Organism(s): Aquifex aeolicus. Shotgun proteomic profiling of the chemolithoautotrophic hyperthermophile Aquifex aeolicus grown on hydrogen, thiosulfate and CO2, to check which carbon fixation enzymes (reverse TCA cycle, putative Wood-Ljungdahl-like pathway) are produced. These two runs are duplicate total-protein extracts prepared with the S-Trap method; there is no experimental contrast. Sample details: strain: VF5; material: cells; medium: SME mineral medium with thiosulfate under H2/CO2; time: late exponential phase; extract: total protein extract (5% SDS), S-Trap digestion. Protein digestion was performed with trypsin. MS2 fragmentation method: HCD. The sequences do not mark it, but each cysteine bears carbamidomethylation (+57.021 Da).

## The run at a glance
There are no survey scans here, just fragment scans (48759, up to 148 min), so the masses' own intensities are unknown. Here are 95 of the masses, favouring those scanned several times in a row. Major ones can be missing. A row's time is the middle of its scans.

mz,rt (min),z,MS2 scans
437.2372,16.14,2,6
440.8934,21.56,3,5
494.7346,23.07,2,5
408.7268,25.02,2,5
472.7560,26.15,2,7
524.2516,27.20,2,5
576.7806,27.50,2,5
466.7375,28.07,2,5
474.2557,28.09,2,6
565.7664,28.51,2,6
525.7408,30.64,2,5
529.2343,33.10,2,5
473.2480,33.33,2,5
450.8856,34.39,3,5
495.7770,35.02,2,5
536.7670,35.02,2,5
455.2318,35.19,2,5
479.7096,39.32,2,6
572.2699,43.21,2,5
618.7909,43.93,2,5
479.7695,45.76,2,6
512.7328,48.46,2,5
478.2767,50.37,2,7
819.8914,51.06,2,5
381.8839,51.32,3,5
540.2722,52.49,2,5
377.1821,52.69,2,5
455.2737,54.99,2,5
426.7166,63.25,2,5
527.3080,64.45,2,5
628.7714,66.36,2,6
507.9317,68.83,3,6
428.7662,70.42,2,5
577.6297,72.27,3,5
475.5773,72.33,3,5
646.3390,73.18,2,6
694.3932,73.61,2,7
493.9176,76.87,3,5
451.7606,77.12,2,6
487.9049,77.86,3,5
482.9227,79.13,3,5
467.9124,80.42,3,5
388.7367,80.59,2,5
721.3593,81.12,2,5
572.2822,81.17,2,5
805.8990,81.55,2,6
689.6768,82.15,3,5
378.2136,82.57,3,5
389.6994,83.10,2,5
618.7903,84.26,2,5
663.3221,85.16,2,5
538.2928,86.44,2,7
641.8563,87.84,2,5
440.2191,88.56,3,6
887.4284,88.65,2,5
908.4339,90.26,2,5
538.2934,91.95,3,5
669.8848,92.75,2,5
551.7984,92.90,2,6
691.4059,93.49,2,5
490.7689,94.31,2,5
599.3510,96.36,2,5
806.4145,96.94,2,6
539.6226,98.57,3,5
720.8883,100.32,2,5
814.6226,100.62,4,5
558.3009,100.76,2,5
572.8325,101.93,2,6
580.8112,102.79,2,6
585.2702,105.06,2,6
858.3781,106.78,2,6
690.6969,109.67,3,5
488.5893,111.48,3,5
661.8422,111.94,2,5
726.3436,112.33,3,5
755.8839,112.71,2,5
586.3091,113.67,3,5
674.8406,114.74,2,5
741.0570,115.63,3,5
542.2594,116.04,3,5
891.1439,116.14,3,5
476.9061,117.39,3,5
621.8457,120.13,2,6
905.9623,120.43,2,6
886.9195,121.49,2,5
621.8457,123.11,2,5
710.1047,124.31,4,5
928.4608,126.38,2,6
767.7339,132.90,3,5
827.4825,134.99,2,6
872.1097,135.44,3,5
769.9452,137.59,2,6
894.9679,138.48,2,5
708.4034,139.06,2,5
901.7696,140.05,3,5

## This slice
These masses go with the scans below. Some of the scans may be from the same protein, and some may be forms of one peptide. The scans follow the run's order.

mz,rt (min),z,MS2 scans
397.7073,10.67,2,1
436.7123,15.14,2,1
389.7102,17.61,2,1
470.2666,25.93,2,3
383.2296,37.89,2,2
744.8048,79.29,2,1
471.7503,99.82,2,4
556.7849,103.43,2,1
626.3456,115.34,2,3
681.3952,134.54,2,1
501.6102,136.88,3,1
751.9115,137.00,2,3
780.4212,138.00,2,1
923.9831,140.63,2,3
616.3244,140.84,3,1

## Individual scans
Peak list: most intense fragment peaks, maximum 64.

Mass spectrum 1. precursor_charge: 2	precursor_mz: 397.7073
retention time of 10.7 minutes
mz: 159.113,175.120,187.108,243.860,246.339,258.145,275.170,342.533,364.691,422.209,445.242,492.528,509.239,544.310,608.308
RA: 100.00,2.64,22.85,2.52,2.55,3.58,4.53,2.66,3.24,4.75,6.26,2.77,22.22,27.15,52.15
What each peak is:
  275.170 y2
  422.209 y3
  509.239 y4
  608.308 y5
  187.108 b2
  258.145 y2-17
  445.242 y4-64
  544.310 y5-64
  159.113 a2
Candidate: SVVSM[Oxidation]QK
Posterior probability: 99%
Source protein: Membrane protein insertase YidC (yidC, O66561)

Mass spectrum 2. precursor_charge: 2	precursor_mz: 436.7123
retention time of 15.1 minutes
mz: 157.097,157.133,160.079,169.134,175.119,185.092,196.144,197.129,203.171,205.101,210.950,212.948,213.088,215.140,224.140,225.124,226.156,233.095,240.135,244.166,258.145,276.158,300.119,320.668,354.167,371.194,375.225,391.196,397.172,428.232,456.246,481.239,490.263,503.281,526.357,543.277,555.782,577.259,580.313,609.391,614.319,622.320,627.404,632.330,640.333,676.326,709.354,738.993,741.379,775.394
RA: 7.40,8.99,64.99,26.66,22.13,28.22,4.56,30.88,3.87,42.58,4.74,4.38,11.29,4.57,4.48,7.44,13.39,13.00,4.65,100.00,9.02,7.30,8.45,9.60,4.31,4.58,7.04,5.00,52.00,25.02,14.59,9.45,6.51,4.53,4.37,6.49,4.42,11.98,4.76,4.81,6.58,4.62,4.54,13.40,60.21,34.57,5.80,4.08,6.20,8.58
What each peak is:
  244.166 y2
  456.246 y4
  543.277 y5
  640.333 y6
  320.668 y6^2
  741.379 y7
  371.194 y7^2
  233.095 b2
  226.156 y2-18
  622.320 y6-18
  205.101 a2
  300.119 SPD internal
  397.172 PSPD internal
Candidate: MTPSPDPK
Posterior probability: 99%
Source protein: Membrane protein insertase YidC (yidC, O66561)

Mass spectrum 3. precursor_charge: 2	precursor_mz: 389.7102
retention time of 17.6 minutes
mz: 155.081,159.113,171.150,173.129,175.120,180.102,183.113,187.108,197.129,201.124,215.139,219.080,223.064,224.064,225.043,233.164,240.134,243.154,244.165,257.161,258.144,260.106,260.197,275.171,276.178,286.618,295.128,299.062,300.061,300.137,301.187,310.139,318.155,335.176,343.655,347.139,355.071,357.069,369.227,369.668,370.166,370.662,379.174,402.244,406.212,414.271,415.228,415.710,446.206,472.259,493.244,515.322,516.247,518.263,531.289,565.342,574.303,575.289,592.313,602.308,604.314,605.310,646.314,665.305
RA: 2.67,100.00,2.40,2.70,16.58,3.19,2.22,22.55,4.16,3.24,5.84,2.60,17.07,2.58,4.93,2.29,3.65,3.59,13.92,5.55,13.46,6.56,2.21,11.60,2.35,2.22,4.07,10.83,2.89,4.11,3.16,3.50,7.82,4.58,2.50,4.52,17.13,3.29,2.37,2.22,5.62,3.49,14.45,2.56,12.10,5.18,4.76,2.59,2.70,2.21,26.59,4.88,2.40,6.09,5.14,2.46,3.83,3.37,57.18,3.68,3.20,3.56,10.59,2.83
Against scan 1, the neutral mass is about 15.99 Da lighter. Shared peaks include scan 1's b2 and y2. Shifted by that mass: that scan's y3 to 406.212, y4 to 493.244, y5 to 592.313.
What each peak is:
  275.171 y2
  406.212 y3
  493.244 y4
  592.313 y5
  187.108 b2
  257.161 y2-18
  258.144 y2-17
  574.303 y5-18
  575.289 y5-17
  159.113 a2
  219.080 SM internal
  260.106 MQ internal
  347.139 SMQ internal
  446.206 VSMQ internal
Candidate: SVVSMQK
Posterior probability: 98%
Source protein: Membrane protein insertase YidC (yidC, O66561)

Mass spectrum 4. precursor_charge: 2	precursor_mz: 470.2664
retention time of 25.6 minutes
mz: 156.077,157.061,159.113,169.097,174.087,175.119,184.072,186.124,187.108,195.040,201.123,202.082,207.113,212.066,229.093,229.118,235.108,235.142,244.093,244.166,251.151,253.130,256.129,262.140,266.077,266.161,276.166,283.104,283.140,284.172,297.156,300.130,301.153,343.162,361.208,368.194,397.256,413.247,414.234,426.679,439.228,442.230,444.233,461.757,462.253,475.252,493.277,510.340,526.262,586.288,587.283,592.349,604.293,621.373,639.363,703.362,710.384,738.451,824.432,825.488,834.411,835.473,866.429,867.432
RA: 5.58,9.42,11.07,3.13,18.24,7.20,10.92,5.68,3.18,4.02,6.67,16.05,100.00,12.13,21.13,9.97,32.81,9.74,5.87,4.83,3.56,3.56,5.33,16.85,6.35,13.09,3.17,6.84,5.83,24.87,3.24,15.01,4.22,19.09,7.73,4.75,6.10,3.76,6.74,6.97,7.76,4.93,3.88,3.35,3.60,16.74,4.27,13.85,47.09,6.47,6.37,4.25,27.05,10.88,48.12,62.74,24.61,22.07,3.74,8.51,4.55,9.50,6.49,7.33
What each peak is:
  284.172 y2
  397.256 y3
  510.340 y4
  738.451 y6
  825.488 y7
  413.247 y7^2
  202.082 b2
  301.153 b3
  266.161 y2-18
  621.373 y5-18
  184.072 b2-18
  283.140 b3-18
  174.087 a2
  461.757 precursor-17^2
Candidate: NSVELIHK
Posterior probability: 99%
Source protein: Membrane protein insertase YidC (yidC, O66561)
Further peaks fit a co-eluting peptide: AYVENVDK (2+, m/z 469.23): b2 235.108, y2 262.140, y3 361.208, y4 475.252, y5 604.293, y6 703.362, y7 866.429

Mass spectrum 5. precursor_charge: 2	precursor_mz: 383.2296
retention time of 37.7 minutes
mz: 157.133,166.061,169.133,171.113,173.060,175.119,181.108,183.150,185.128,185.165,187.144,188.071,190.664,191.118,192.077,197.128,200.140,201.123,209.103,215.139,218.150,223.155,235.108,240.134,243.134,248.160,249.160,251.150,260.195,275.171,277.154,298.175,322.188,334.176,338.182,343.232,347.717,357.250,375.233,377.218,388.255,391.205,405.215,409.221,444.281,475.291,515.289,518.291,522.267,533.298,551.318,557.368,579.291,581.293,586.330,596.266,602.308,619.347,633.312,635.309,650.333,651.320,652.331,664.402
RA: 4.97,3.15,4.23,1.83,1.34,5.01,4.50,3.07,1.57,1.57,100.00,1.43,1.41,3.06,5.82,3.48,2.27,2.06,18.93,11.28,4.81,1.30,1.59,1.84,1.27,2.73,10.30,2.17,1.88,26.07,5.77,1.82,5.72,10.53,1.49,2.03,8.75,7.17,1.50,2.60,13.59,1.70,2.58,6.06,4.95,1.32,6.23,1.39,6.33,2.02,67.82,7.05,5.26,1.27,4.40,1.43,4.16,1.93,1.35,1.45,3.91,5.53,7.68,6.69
What each peak is:
  218.150 y2
  275.171 y3
  388.255 y4
  551.318 y5
  664.402 y6
  215.139 b2
  619.347 b6
  200.140 y2-18
  201.123 y2-17
  197.128 b2-18
  187.144 a2
  171.113 LG internal
  249.160 IY-28 internal
  277.154 IY internal
  334.176 YLG internal
  405.215 YLGA internal
Candidate: TIYLGAK
Posterior probability: 99%
Source protein: Membrane protein insertase YidC (yidC, O66561)
Further peaks fit a co-eluting peptide: LAGM[Oxidation]SIR (2+, m/z 382.21): y1 175.119, b2 185.128, y3 375.233, y4 522.267, y5 579.291, y6 650.333

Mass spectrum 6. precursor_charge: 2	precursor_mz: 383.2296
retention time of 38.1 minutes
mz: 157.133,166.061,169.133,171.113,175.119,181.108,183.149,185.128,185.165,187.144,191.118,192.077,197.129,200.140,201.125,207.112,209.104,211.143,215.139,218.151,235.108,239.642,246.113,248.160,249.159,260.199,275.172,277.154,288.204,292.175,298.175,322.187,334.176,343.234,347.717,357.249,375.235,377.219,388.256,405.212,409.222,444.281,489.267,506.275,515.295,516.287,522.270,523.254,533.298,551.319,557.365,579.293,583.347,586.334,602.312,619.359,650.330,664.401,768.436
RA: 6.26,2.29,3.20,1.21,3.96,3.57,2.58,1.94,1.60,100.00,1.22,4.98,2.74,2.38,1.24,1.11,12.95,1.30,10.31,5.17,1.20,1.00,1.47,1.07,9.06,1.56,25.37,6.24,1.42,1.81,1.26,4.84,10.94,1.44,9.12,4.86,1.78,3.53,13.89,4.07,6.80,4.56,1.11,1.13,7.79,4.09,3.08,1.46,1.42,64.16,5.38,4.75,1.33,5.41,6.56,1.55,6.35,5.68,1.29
The same precursor as scan 5 and at about the same time. Shared peaks include that scan's b2, y2, y3, y4, y5 and y6.
What each peak is:
  218.151 y2
  275.172 y3
  388.256 y4
  551.319 y5
  664.401 y6
  215.139 b2
  200.140 y2-18
  201.125 y2-17
  197.129 b2-18
  187.144 a2
  171.113 LG internal
  249.159 IY-28 internal
  277.154 IY internal
  334.176 YLG internal
  405.212 YLGA internal
Candidate: TIYLGAK
Posterior probability: 99%
Source protein: Membrane protein insertase YidC (yidC, O66561)
Further peaks fit a co-eluting peptide: LAGM[Oxidation]SIR (2+, m/z 382.21): y1 175.119, b2 185.128, y2 288.204, y3 375.235, y4 522.270, y5 579.293, y6 650.330

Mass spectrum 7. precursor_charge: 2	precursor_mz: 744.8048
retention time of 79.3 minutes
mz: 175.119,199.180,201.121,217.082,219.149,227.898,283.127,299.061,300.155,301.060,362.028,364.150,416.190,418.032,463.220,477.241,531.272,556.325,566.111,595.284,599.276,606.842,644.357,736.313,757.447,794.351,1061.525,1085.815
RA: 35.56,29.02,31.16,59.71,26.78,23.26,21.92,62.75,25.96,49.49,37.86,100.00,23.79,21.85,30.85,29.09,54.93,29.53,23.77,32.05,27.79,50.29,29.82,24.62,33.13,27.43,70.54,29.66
What each peak is: nothing assigned
Candidate: unassigned

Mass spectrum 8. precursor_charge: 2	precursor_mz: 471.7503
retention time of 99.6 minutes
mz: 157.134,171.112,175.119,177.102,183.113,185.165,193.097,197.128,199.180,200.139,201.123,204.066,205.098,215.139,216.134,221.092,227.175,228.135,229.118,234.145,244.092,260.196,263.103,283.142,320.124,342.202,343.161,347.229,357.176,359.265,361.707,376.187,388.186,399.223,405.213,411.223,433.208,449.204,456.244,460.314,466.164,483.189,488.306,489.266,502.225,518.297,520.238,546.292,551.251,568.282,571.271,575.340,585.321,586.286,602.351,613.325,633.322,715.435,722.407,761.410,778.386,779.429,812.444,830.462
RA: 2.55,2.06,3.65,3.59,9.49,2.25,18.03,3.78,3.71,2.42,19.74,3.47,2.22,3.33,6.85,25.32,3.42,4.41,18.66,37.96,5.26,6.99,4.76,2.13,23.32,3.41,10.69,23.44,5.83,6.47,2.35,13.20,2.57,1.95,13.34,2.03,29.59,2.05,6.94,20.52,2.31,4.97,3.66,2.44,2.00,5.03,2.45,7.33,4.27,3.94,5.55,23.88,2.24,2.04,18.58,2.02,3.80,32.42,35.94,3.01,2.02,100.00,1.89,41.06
What each peak is:
  234.145 y2
  347.229 y3
  460.314 y4
  575.340 y5
  722.407 y6
  361.707 y6^2
  779.429 y7
  221.092 b2
  483.189 b4
  216.134 y2-18
  193.097 a2
  177.102 GF-28 internal
  183.113 IS-18 internal
  199.180 LI-28 internal
  201.123 IS internal
  205.098 GF internal
  227.175 LI internal
  263.103 FD internal
  320.124 GFD internal
  376.187 FDL internal
  433.208 GFDL internal
Candidate: YGFDLISK
Posterior probability: 99%
Source protein: Membrane protein insertase YidC (yidC, O66561)
Further peaks fit a co-eluting peptide: LDINEVLK (2+, m/z 472.28): b2 229.118, y2 260.196, b3 342.202, y3 359.265, b4 456.244, y4 488.306, y5 602.351, y6 715.435, y7 830.462

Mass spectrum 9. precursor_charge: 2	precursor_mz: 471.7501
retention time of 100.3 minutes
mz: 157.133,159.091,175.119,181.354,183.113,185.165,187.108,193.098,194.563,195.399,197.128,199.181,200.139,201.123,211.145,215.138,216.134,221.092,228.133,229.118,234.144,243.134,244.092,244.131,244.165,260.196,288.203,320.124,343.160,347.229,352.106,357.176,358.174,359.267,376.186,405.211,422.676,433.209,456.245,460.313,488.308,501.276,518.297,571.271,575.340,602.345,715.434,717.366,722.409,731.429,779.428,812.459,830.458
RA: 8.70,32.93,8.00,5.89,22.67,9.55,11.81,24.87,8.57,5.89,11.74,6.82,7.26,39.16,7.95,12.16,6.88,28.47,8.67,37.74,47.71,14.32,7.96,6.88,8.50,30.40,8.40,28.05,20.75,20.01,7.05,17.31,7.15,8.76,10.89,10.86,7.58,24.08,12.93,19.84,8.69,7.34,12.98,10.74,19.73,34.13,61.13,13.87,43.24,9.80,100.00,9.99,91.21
The same precursor as scan 8. The peaks in common include scan 8's b2, y2, y3, y4, y5, y6 and y7.
What each peak is:
  234.144 y2
  347.229 y3
  460.313 y4
  575.340 y5
  722.409 y6
  779.428 y7
  221.092 b2
  216.134 y2-18
  193.098 a2
  320.124 GFD internal
  376.186 FDL internal
  433.209 GFDL internal
Candidate: YGFDLISK
Posterior probability: 99%
Source protein: Membrane protein insertase YidC (yidC, O66561)
Further peaks fit a co-eluting peptide: LDINEVLK (2+, m/z 472.28): b2 229.118, y2 260.196, y3 359.267, b4 456.245, y4 488.308, y6 715.434, y7 830.458

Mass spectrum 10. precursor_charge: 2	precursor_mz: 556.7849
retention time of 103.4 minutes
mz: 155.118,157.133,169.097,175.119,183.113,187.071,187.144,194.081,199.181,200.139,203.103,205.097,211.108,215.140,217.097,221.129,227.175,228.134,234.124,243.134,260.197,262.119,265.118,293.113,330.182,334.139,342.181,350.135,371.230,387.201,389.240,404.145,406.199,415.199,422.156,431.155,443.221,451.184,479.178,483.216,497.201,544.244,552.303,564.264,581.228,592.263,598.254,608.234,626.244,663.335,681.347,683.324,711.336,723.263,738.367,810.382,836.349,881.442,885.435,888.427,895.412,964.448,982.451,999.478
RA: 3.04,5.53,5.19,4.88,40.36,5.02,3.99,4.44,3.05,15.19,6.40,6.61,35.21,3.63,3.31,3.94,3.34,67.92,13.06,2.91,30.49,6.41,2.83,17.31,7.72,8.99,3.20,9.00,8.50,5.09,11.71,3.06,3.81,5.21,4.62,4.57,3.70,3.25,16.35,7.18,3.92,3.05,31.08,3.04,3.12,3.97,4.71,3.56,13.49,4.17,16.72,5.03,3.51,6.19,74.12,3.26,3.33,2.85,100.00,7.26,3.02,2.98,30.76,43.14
What each peak is:
  260.197 y2
  389.240 y3
  552.303 y4
  681.347 y5
  738.367 y6
  885.435 y7
  443.221 y7^2
  999.478 y8
  228.134 b2
  371.230 y3-18
  663.335 y5-18
  982.451 y8-17
  211.108 b2-17
  415.199 b4-17
  544.244 b5-17
  836.349 b7-17
  200.139 a2
  187.071 GE internal
  205.097 FG internal
  215.140 EI-28 internal
  234.124 NF-28 internal
  243.134 EI internal
  262.119 NF internal
  265.118 EY-28 internal
  293.113 EY internal
  334.139 FGE internal
  350.135 GEY internal
  404.145 EYE-18 internal
  406.199 YEI internal
  422.156 EYE internal
  479.178 GEYE internal
  497.201 FGEY internal
Candidate: LNFGEYEIK
Posterior probability: 99%
Source protein: Membrane protein insertase YidC (yidC, O66561)

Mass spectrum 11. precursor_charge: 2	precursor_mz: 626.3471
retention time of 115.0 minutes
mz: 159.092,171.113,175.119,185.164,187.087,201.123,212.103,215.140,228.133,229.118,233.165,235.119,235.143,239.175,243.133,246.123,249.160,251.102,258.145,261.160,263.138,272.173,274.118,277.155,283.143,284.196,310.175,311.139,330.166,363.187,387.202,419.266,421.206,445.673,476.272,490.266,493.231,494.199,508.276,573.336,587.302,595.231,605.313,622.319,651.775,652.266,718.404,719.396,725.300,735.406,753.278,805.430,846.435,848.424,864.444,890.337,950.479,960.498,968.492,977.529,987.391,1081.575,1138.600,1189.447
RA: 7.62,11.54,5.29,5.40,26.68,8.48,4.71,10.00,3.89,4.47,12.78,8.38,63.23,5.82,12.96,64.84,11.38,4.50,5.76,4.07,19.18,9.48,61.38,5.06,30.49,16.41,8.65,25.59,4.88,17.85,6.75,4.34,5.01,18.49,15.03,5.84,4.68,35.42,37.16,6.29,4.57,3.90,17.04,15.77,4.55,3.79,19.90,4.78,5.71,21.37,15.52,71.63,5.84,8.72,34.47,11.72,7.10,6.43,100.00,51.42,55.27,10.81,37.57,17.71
What each peak is:
  363.187 y3
  476.272 y4
  605.313 y5
  718.404 y6
  805.430 y7
  968.492 y8
  1081.575 y9
  1138.600 y10
  171.113 b2
  284.196 b3
  258.145 y2-18
  587.302 y5-18
  950.479 y8-18
  330.166 SLE internal
  421.206 GIYS internal
  493.231 YSLE internal
Candidate: LGIYSLELSEK
Posterior probability: 99%
Source protein: Membrane protein insertase YidC (yidC, O66561)

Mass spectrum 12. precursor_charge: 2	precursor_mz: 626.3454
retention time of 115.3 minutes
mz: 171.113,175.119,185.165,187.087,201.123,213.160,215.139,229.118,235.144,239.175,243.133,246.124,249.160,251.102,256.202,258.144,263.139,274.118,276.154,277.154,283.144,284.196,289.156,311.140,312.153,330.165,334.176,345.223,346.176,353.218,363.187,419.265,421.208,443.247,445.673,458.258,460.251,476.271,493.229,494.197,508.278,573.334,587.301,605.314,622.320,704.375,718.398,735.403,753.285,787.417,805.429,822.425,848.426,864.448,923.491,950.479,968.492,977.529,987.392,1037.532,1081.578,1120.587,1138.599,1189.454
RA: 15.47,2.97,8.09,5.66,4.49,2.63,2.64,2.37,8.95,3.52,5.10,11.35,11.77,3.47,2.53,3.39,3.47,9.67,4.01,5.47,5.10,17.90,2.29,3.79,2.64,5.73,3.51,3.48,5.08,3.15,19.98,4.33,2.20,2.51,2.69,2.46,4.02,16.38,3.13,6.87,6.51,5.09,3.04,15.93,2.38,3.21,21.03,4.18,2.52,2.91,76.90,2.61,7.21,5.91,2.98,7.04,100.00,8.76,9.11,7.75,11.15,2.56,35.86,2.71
Same precursor as scan 11 and at about the same time. The peaks in common include that scan's y3, y4, y5, y6, y7, y8, y9 and y10.
What each peak is:
  276.154 y2
  363.187 y3
  476.271 y4
  605.314 y5
  718.398 y6
  805.429 y7
  968.492 y8
  1081.578 y9
  1138.599 y10
  171.113 b2
  284.196 b3
  258.144 y2-18
  458.258 y4-18
  587.301 y5-18
  787.417 y7-18
  950.479 y8-18
  1120.587 y10-18
  256.202 a3
  201.123 SL internal
  215.139 LE-28 internal
  243.133 LE internal
  249.160 IY-28 internal
  251.102 YS internal
  277.154 IY internal
  312.153 SLE-18 internal
  330.165 SLE internal
  334.176 GIY internal
  421.208 GIYS internal
  443.247 SLEL internal
  493.229 YSLE internal
Candidate: LGIYSLELSEK
Posterior probability: 99%
Source protein: Membrane protein insertase YidC (yidC, O66561)

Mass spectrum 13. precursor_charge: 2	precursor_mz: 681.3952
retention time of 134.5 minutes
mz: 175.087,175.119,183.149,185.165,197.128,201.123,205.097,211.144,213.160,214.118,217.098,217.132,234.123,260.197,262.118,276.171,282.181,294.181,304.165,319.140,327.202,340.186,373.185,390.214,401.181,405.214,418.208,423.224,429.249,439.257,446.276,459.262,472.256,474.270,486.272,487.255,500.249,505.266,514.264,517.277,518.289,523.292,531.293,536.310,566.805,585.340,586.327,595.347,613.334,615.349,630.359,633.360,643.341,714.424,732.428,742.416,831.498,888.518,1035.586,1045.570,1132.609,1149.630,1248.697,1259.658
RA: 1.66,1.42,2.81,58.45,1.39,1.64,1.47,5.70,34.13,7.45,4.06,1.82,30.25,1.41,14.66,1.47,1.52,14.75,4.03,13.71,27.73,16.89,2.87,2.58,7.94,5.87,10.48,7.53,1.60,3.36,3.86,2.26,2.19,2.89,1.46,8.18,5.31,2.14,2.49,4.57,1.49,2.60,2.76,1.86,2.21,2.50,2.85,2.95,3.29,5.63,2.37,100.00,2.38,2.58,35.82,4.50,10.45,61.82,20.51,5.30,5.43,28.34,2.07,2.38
What each peak is: nothing assigned
Candidate: not identified

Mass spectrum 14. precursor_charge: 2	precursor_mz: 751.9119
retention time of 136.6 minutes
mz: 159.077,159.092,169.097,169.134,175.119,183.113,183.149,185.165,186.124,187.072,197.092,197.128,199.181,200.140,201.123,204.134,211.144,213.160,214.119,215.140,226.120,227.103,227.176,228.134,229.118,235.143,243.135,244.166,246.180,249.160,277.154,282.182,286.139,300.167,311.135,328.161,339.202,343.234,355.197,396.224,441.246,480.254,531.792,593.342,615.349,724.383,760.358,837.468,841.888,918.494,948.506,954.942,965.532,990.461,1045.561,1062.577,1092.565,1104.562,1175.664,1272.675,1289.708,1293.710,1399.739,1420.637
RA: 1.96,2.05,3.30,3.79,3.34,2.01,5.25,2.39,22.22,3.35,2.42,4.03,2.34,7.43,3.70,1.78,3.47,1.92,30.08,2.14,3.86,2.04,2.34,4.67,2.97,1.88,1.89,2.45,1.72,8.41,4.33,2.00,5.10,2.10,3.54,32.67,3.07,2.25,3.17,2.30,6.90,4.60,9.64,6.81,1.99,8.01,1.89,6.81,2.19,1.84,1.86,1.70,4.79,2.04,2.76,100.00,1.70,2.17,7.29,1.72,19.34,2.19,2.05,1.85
What each peak is:
  175.119 y1
  480.254 y4
  593.342 y5
  724.383 y6
  837.468 y7
  965.532 y8
  1062.577 y9
  531.792 y9^2
  1175.664 y10
  1289.708 y11
  214.119 b2
  328.161 b3
  441.246 b4
  948.506 y8-17
  1045.561 y9-17
  1272.675 y11-17
  197.092 b2-17
  311.135 b3-17
  186.124 a2
  300.167 a3
  159.077 GT internal
  183.149 LP-28 internal
  200.140 NL-28 internal
  211.144 LP internal
  226.120 PQ internal
  228.134 NL internal
  339.202 LPQ internal
Candidate: NVNLPQLMLGTFR
Posterior probability: 99%
Source protein: Membrane protein insertase YidC (yidC, O66561)

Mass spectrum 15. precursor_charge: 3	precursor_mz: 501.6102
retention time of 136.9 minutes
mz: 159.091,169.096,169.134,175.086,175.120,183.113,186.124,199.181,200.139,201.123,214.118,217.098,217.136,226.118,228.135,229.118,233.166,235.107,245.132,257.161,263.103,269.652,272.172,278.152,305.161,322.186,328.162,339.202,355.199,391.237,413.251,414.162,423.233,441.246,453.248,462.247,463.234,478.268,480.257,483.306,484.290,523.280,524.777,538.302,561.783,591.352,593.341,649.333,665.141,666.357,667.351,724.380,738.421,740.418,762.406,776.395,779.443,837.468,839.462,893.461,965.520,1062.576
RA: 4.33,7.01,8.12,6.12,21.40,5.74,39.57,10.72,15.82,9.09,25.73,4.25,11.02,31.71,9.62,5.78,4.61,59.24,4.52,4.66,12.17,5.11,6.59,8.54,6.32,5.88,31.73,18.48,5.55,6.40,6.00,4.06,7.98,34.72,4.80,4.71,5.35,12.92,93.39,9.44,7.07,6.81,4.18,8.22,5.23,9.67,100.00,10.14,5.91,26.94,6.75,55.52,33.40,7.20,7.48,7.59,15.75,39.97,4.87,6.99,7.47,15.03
Same neutral mass as scan 14, in a different charge state and at about the same time. Recurring here: that scan's b4, y1, y4, y5, y6, y7, y8 and y9.
What each peak is:
  175.120 y1
  322.186 y2
  423.233 y3
  480.257 y4
  593.341 y5
  724.380 y6
  837.468 y7
  965.520 y8
  1062.576 y9
  214.118 b2
  328.162 b3
  441.246 b4
  538.302 b5
  666.357 b6
  779.443 b7
  305.161 y2-17
  462.247 y4-18
  463.234 y4-17
  523.280 y9-17^2
  649.333 b6-17
  762.406 b7-17
  893.461 b8-17
  186.124 a2
  413.251 a4
  200.139 NL-28 internal
  217.136 LM-28 internal
  226.118 PQ internal
  228.135 NL internal
  245.132 LM internal
  339.202 LPQ internal
  453.248 NLPQ internal
Candidate: NVNLPQLMLGTFR
Posterior probability: 99%
Source protein: Membrane protein insertase YidC (yidC, O66561)
Further peaks fit a co-eluting peptide: DFFLSLMK (2+, m/z 500.76): b2 263.103, y2 278.152, y3 391.237, y4 478.268, y5 591.352, y6 738.421

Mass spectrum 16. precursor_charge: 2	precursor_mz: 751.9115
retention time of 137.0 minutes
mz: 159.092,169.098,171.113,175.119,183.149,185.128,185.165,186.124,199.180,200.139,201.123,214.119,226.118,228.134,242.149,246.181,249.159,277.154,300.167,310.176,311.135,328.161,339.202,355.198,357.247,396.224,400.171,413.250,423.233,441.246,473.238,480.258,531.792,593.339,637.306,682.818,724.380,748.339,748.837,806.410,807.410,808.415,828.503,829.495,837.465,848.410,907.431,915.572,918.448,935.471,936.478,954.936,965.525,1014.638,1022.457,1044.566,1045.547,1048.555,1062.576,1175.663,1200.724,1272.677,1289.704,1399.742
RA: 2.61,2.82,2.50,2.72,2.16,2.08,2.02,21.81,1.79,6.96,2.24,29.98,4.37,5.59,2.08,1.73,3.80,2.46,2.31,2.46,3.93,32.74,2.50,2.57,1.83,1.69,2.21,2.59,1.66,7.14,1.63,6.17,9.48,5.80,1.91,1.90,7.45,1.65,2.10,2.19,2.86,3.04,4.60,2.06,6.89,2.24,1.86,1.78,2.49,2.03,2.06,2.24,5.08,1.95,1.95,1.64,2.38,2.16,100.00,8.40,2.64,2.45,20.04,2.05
The same neutral mass as scan 15, at another charge and at about the same time. The peaks in common include that scan's y1, y3, y4, y5, y6, y7, y8 and y9.
What each peak is:
  175.119 y1
  423.233 y3
  480.258 y4
  593.339 y5
  724.380 y6
  837.465 y7
  965.525 y8
  1062.576 y9
  531.792 y9^2
  1175.663 y10
  1289.704 y11
  214.119 b2
  328.161 b3
  441.246 b4
  1044.566 y9-18
  1045.547 y9-17
  1272.677 y11-17
  311.135 b3-17
  186.124 a2
  300.167 a3
  413.250 a4
  171.113 LG internal
  200.139 NL-28 internal
  226.118 PQ internal
  228.134 NL internal
  242.149 QL internal
  339.202 LPQ internal
Candidate: NVNLPQLMLGTFR
Posterior probability: 99%
Source protein: Membrane protein insertase YidC (yidC, O66561)

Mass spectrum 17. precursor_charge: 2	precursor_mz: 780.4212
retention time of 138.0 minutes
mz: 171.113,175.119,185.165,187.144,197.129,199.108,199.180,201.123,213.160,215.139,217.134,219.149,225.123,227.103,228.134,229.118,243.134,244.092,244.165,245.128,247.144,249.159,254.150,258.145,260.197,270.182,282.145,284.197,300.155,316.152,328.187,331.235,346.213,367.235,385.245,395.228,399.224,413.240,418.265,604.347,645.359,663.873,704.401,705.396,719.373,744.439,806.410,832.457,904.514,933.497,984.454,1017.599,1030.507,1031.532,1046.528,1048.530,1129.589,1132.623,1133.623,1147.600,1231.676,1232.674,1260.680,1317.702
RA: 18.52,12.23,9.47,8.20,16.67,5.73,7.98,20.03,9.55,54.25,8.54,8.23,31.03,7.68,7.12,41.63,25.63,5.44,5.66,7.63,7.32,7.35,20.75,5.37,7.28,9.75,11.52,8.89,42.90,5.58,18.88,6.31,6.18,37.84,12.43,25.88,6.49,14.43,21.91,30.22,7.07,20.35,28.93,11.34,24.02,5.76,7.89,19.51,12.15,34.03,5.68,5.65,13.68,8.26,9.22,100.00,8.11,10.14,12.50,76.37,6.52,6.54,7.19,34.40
What each peak is:
  260.197 y2
  418.265 y4
  604.347 y5
  719.373 y6
  832.457 y7
  933.497 y8
  1048.530 y9
  1147.600 y10
  1260.680 y11
  1317.702 y12
  243.134 b2
  300.155 b3
  413.240 b4
  1030.507 y9-18
  1129.589 y10-18
  225.123 b2-18
  282.145 b3-18
  395.228 b4-18
  215.139 a2
  385.245 a4
  171.113 LG internal
  185.165 LV-28 internal
  213.160 LV internal
  270.182 GLV internal
  284.197 LGL internal
  316.152 VDT internal
Candidate: ELGLVDTLDWGTLK
Posterior probability: 99%
Source protein: Membrane protein insertase YidC (yidC, O66561)
Further peaks fit a co-eluting peptide: VEVVDISIPEFLAK (2+, m/z 779.94): b2 229.118, b3 328.187, y3 331.235, y6 704.401, y8 904.514, y9 1017.599, y10 1132.623

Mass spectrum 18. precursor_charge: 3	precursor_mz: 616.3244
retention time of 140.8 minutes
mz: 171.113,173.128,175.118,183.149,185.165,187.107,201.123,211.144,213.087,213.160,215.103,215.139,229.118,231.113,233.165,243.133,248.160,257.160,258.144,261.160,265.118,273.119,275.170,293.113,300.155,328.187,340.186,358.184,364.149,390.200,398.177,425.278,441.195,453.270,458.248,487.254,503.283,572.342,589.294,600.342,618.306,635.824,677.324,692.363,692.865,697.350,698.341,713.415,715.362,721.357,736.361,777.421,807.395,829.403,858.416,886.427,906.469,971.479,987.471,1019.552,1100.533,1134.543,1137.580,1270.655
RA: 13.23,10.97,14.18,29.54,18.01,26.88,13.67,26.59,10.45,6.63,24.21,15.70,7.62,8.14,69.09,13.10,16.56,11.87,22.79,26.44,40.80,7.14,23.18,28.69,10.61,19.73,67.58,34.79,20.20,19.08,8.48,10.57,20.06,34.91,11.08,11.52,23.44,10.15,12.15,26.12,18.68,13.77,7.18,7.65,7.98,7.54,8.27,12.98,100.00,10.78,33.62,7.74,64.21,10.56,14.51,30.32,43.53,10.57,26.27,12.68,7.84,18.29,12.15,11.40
What each peak is:
  275.170 y2
  390.200 y3
  503.283 y4
  618.306 y5
  715.362 y6
  358.184 y6^2
  829.403 y7
  886.427 y8
  987.471 y9
  1134.543 y10
  261.160 b2
  600.342 b5
  713.415 b6
  257.160 y2-18
  258.144 y2-17
  697.350 y6-18
  698.341 y6-17
  233.165 a2
  572.342 a5
  273.119 TGN internal
  340.186 PLE internal
  441.195 PDLD internal
  453.270 PLEI internal
  487.254 FPLE internal
Candidate: IFPLEIFTGNPDLDQK
Posterior probability: 99%
Source protein: Membrane protein insertase YidC (yidC, O66561)

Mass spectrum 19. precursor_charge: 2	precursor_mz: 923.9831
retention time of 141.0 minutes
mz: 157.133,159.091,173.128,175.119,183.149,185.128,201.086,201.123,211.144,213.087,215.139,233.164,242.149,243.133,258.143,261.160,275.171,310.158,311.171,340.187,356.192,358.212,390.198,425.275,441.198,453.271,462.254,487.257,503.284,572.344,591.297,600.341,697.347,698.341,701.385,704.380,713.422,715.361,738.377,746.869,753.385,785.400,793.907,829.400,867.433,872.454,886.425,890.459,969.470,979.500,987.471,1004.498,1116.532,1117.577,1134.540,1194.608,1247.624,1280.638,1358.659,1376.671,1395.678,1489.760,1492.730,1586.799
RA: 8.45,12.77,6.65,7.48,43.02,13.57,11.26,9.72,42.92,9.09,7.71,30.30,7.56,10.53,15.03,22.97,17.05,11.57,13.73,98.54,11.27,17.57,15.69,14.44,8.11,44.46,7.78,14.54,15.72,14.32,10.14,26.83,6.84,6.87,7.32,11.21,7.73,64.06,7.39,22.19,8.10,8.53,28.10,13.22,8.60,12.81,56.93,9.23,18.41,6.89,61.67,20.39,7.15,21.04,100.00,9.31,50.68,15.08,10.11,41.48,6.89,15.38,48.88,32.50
Same neutral mass as scan 18, at another charge and at about the same time. Shared peaks include scan 18's y2, y3, y4, y6, y7, y8, y9 and y10.
What each peak is:
  275.171 y2
  390.198 y3
  503.284 y4
  715.361 y6
  829.400 y7
  886.425 y8
  987.471 y9
  1134.540 y10
  1247.624 y11
  1376.671 y12
  1489.760 y13
  1586.799 y14
  793.907 y14^2
  867.433 y15^2
  261.160 b2
  358.212 b3
  600.341 b5
  713.422 b6
  258.143 y2-17
  697.347 y6-18
  698.341 y6-17
  969.470 y9-18
  1116.532 y10-18
  1358.659 y12-18
  785.400 y14-17^2
  233.164 a2
  572.344 a5
  183.149 PL-28 internal
  211.144 PL internal
  213.087 PD internal
  215.139 LE-28 internal
  243.133 LE internal
  340.187 PLE internal
  441.198 PDLD internal
  453.271 PLEI internal
  487.257 FPLE internal
  701.385 PLEIFT internal
Candidate: IFPLEIFTGNPDLDQK
Posterior probability: 99%
Source protein: Membrane protein insertase YidC (yidC, O66561)

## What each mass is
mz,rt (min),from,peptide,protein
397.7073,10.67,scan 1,SVVSM[Oxidation]QK,yidC
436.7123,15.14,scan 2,MTPSPDPK,yidC
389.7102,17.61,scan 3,SVVSMQK,yidC
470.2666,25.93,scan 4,NSVELIHK,yidC
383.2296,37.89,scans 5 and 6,TIYLGAK,yidC
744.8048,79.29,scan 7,not assigned,-
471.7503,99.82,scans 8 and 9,YGFDLISK,yidC
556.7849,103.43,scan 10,LNFGEYEIK,yidC
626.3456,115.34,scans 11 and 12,LGIYSLELSEK,yidC
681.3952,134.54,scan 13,not assigned,-
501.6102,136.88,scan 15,NVNLPQLMLGTFR,yidC
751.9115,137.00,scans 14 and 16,NVNLPQLMLGTFR,yidC
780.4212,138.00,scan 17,ELGLVDTLDWGTLK,yidC
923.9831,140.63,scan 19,IFPLEIFTGNPDLDQK,yidC
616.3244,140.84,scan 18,IFPLEIFTGNPDLDQK,yidC

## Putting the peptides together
- Scans 1, 2, 3, 4, 5, 6, 8, 9, 10, 11, 12, 14, 15, 16, 17, 18 and 19: 10 peptides of Membrane protein insertase YidC (yidC, O66561). These scans cover residues 55-67, 80-90, 102-109, 116-140, 144-151, 266-272, 279-292, 334-340 and 438-445 of its 502 residues.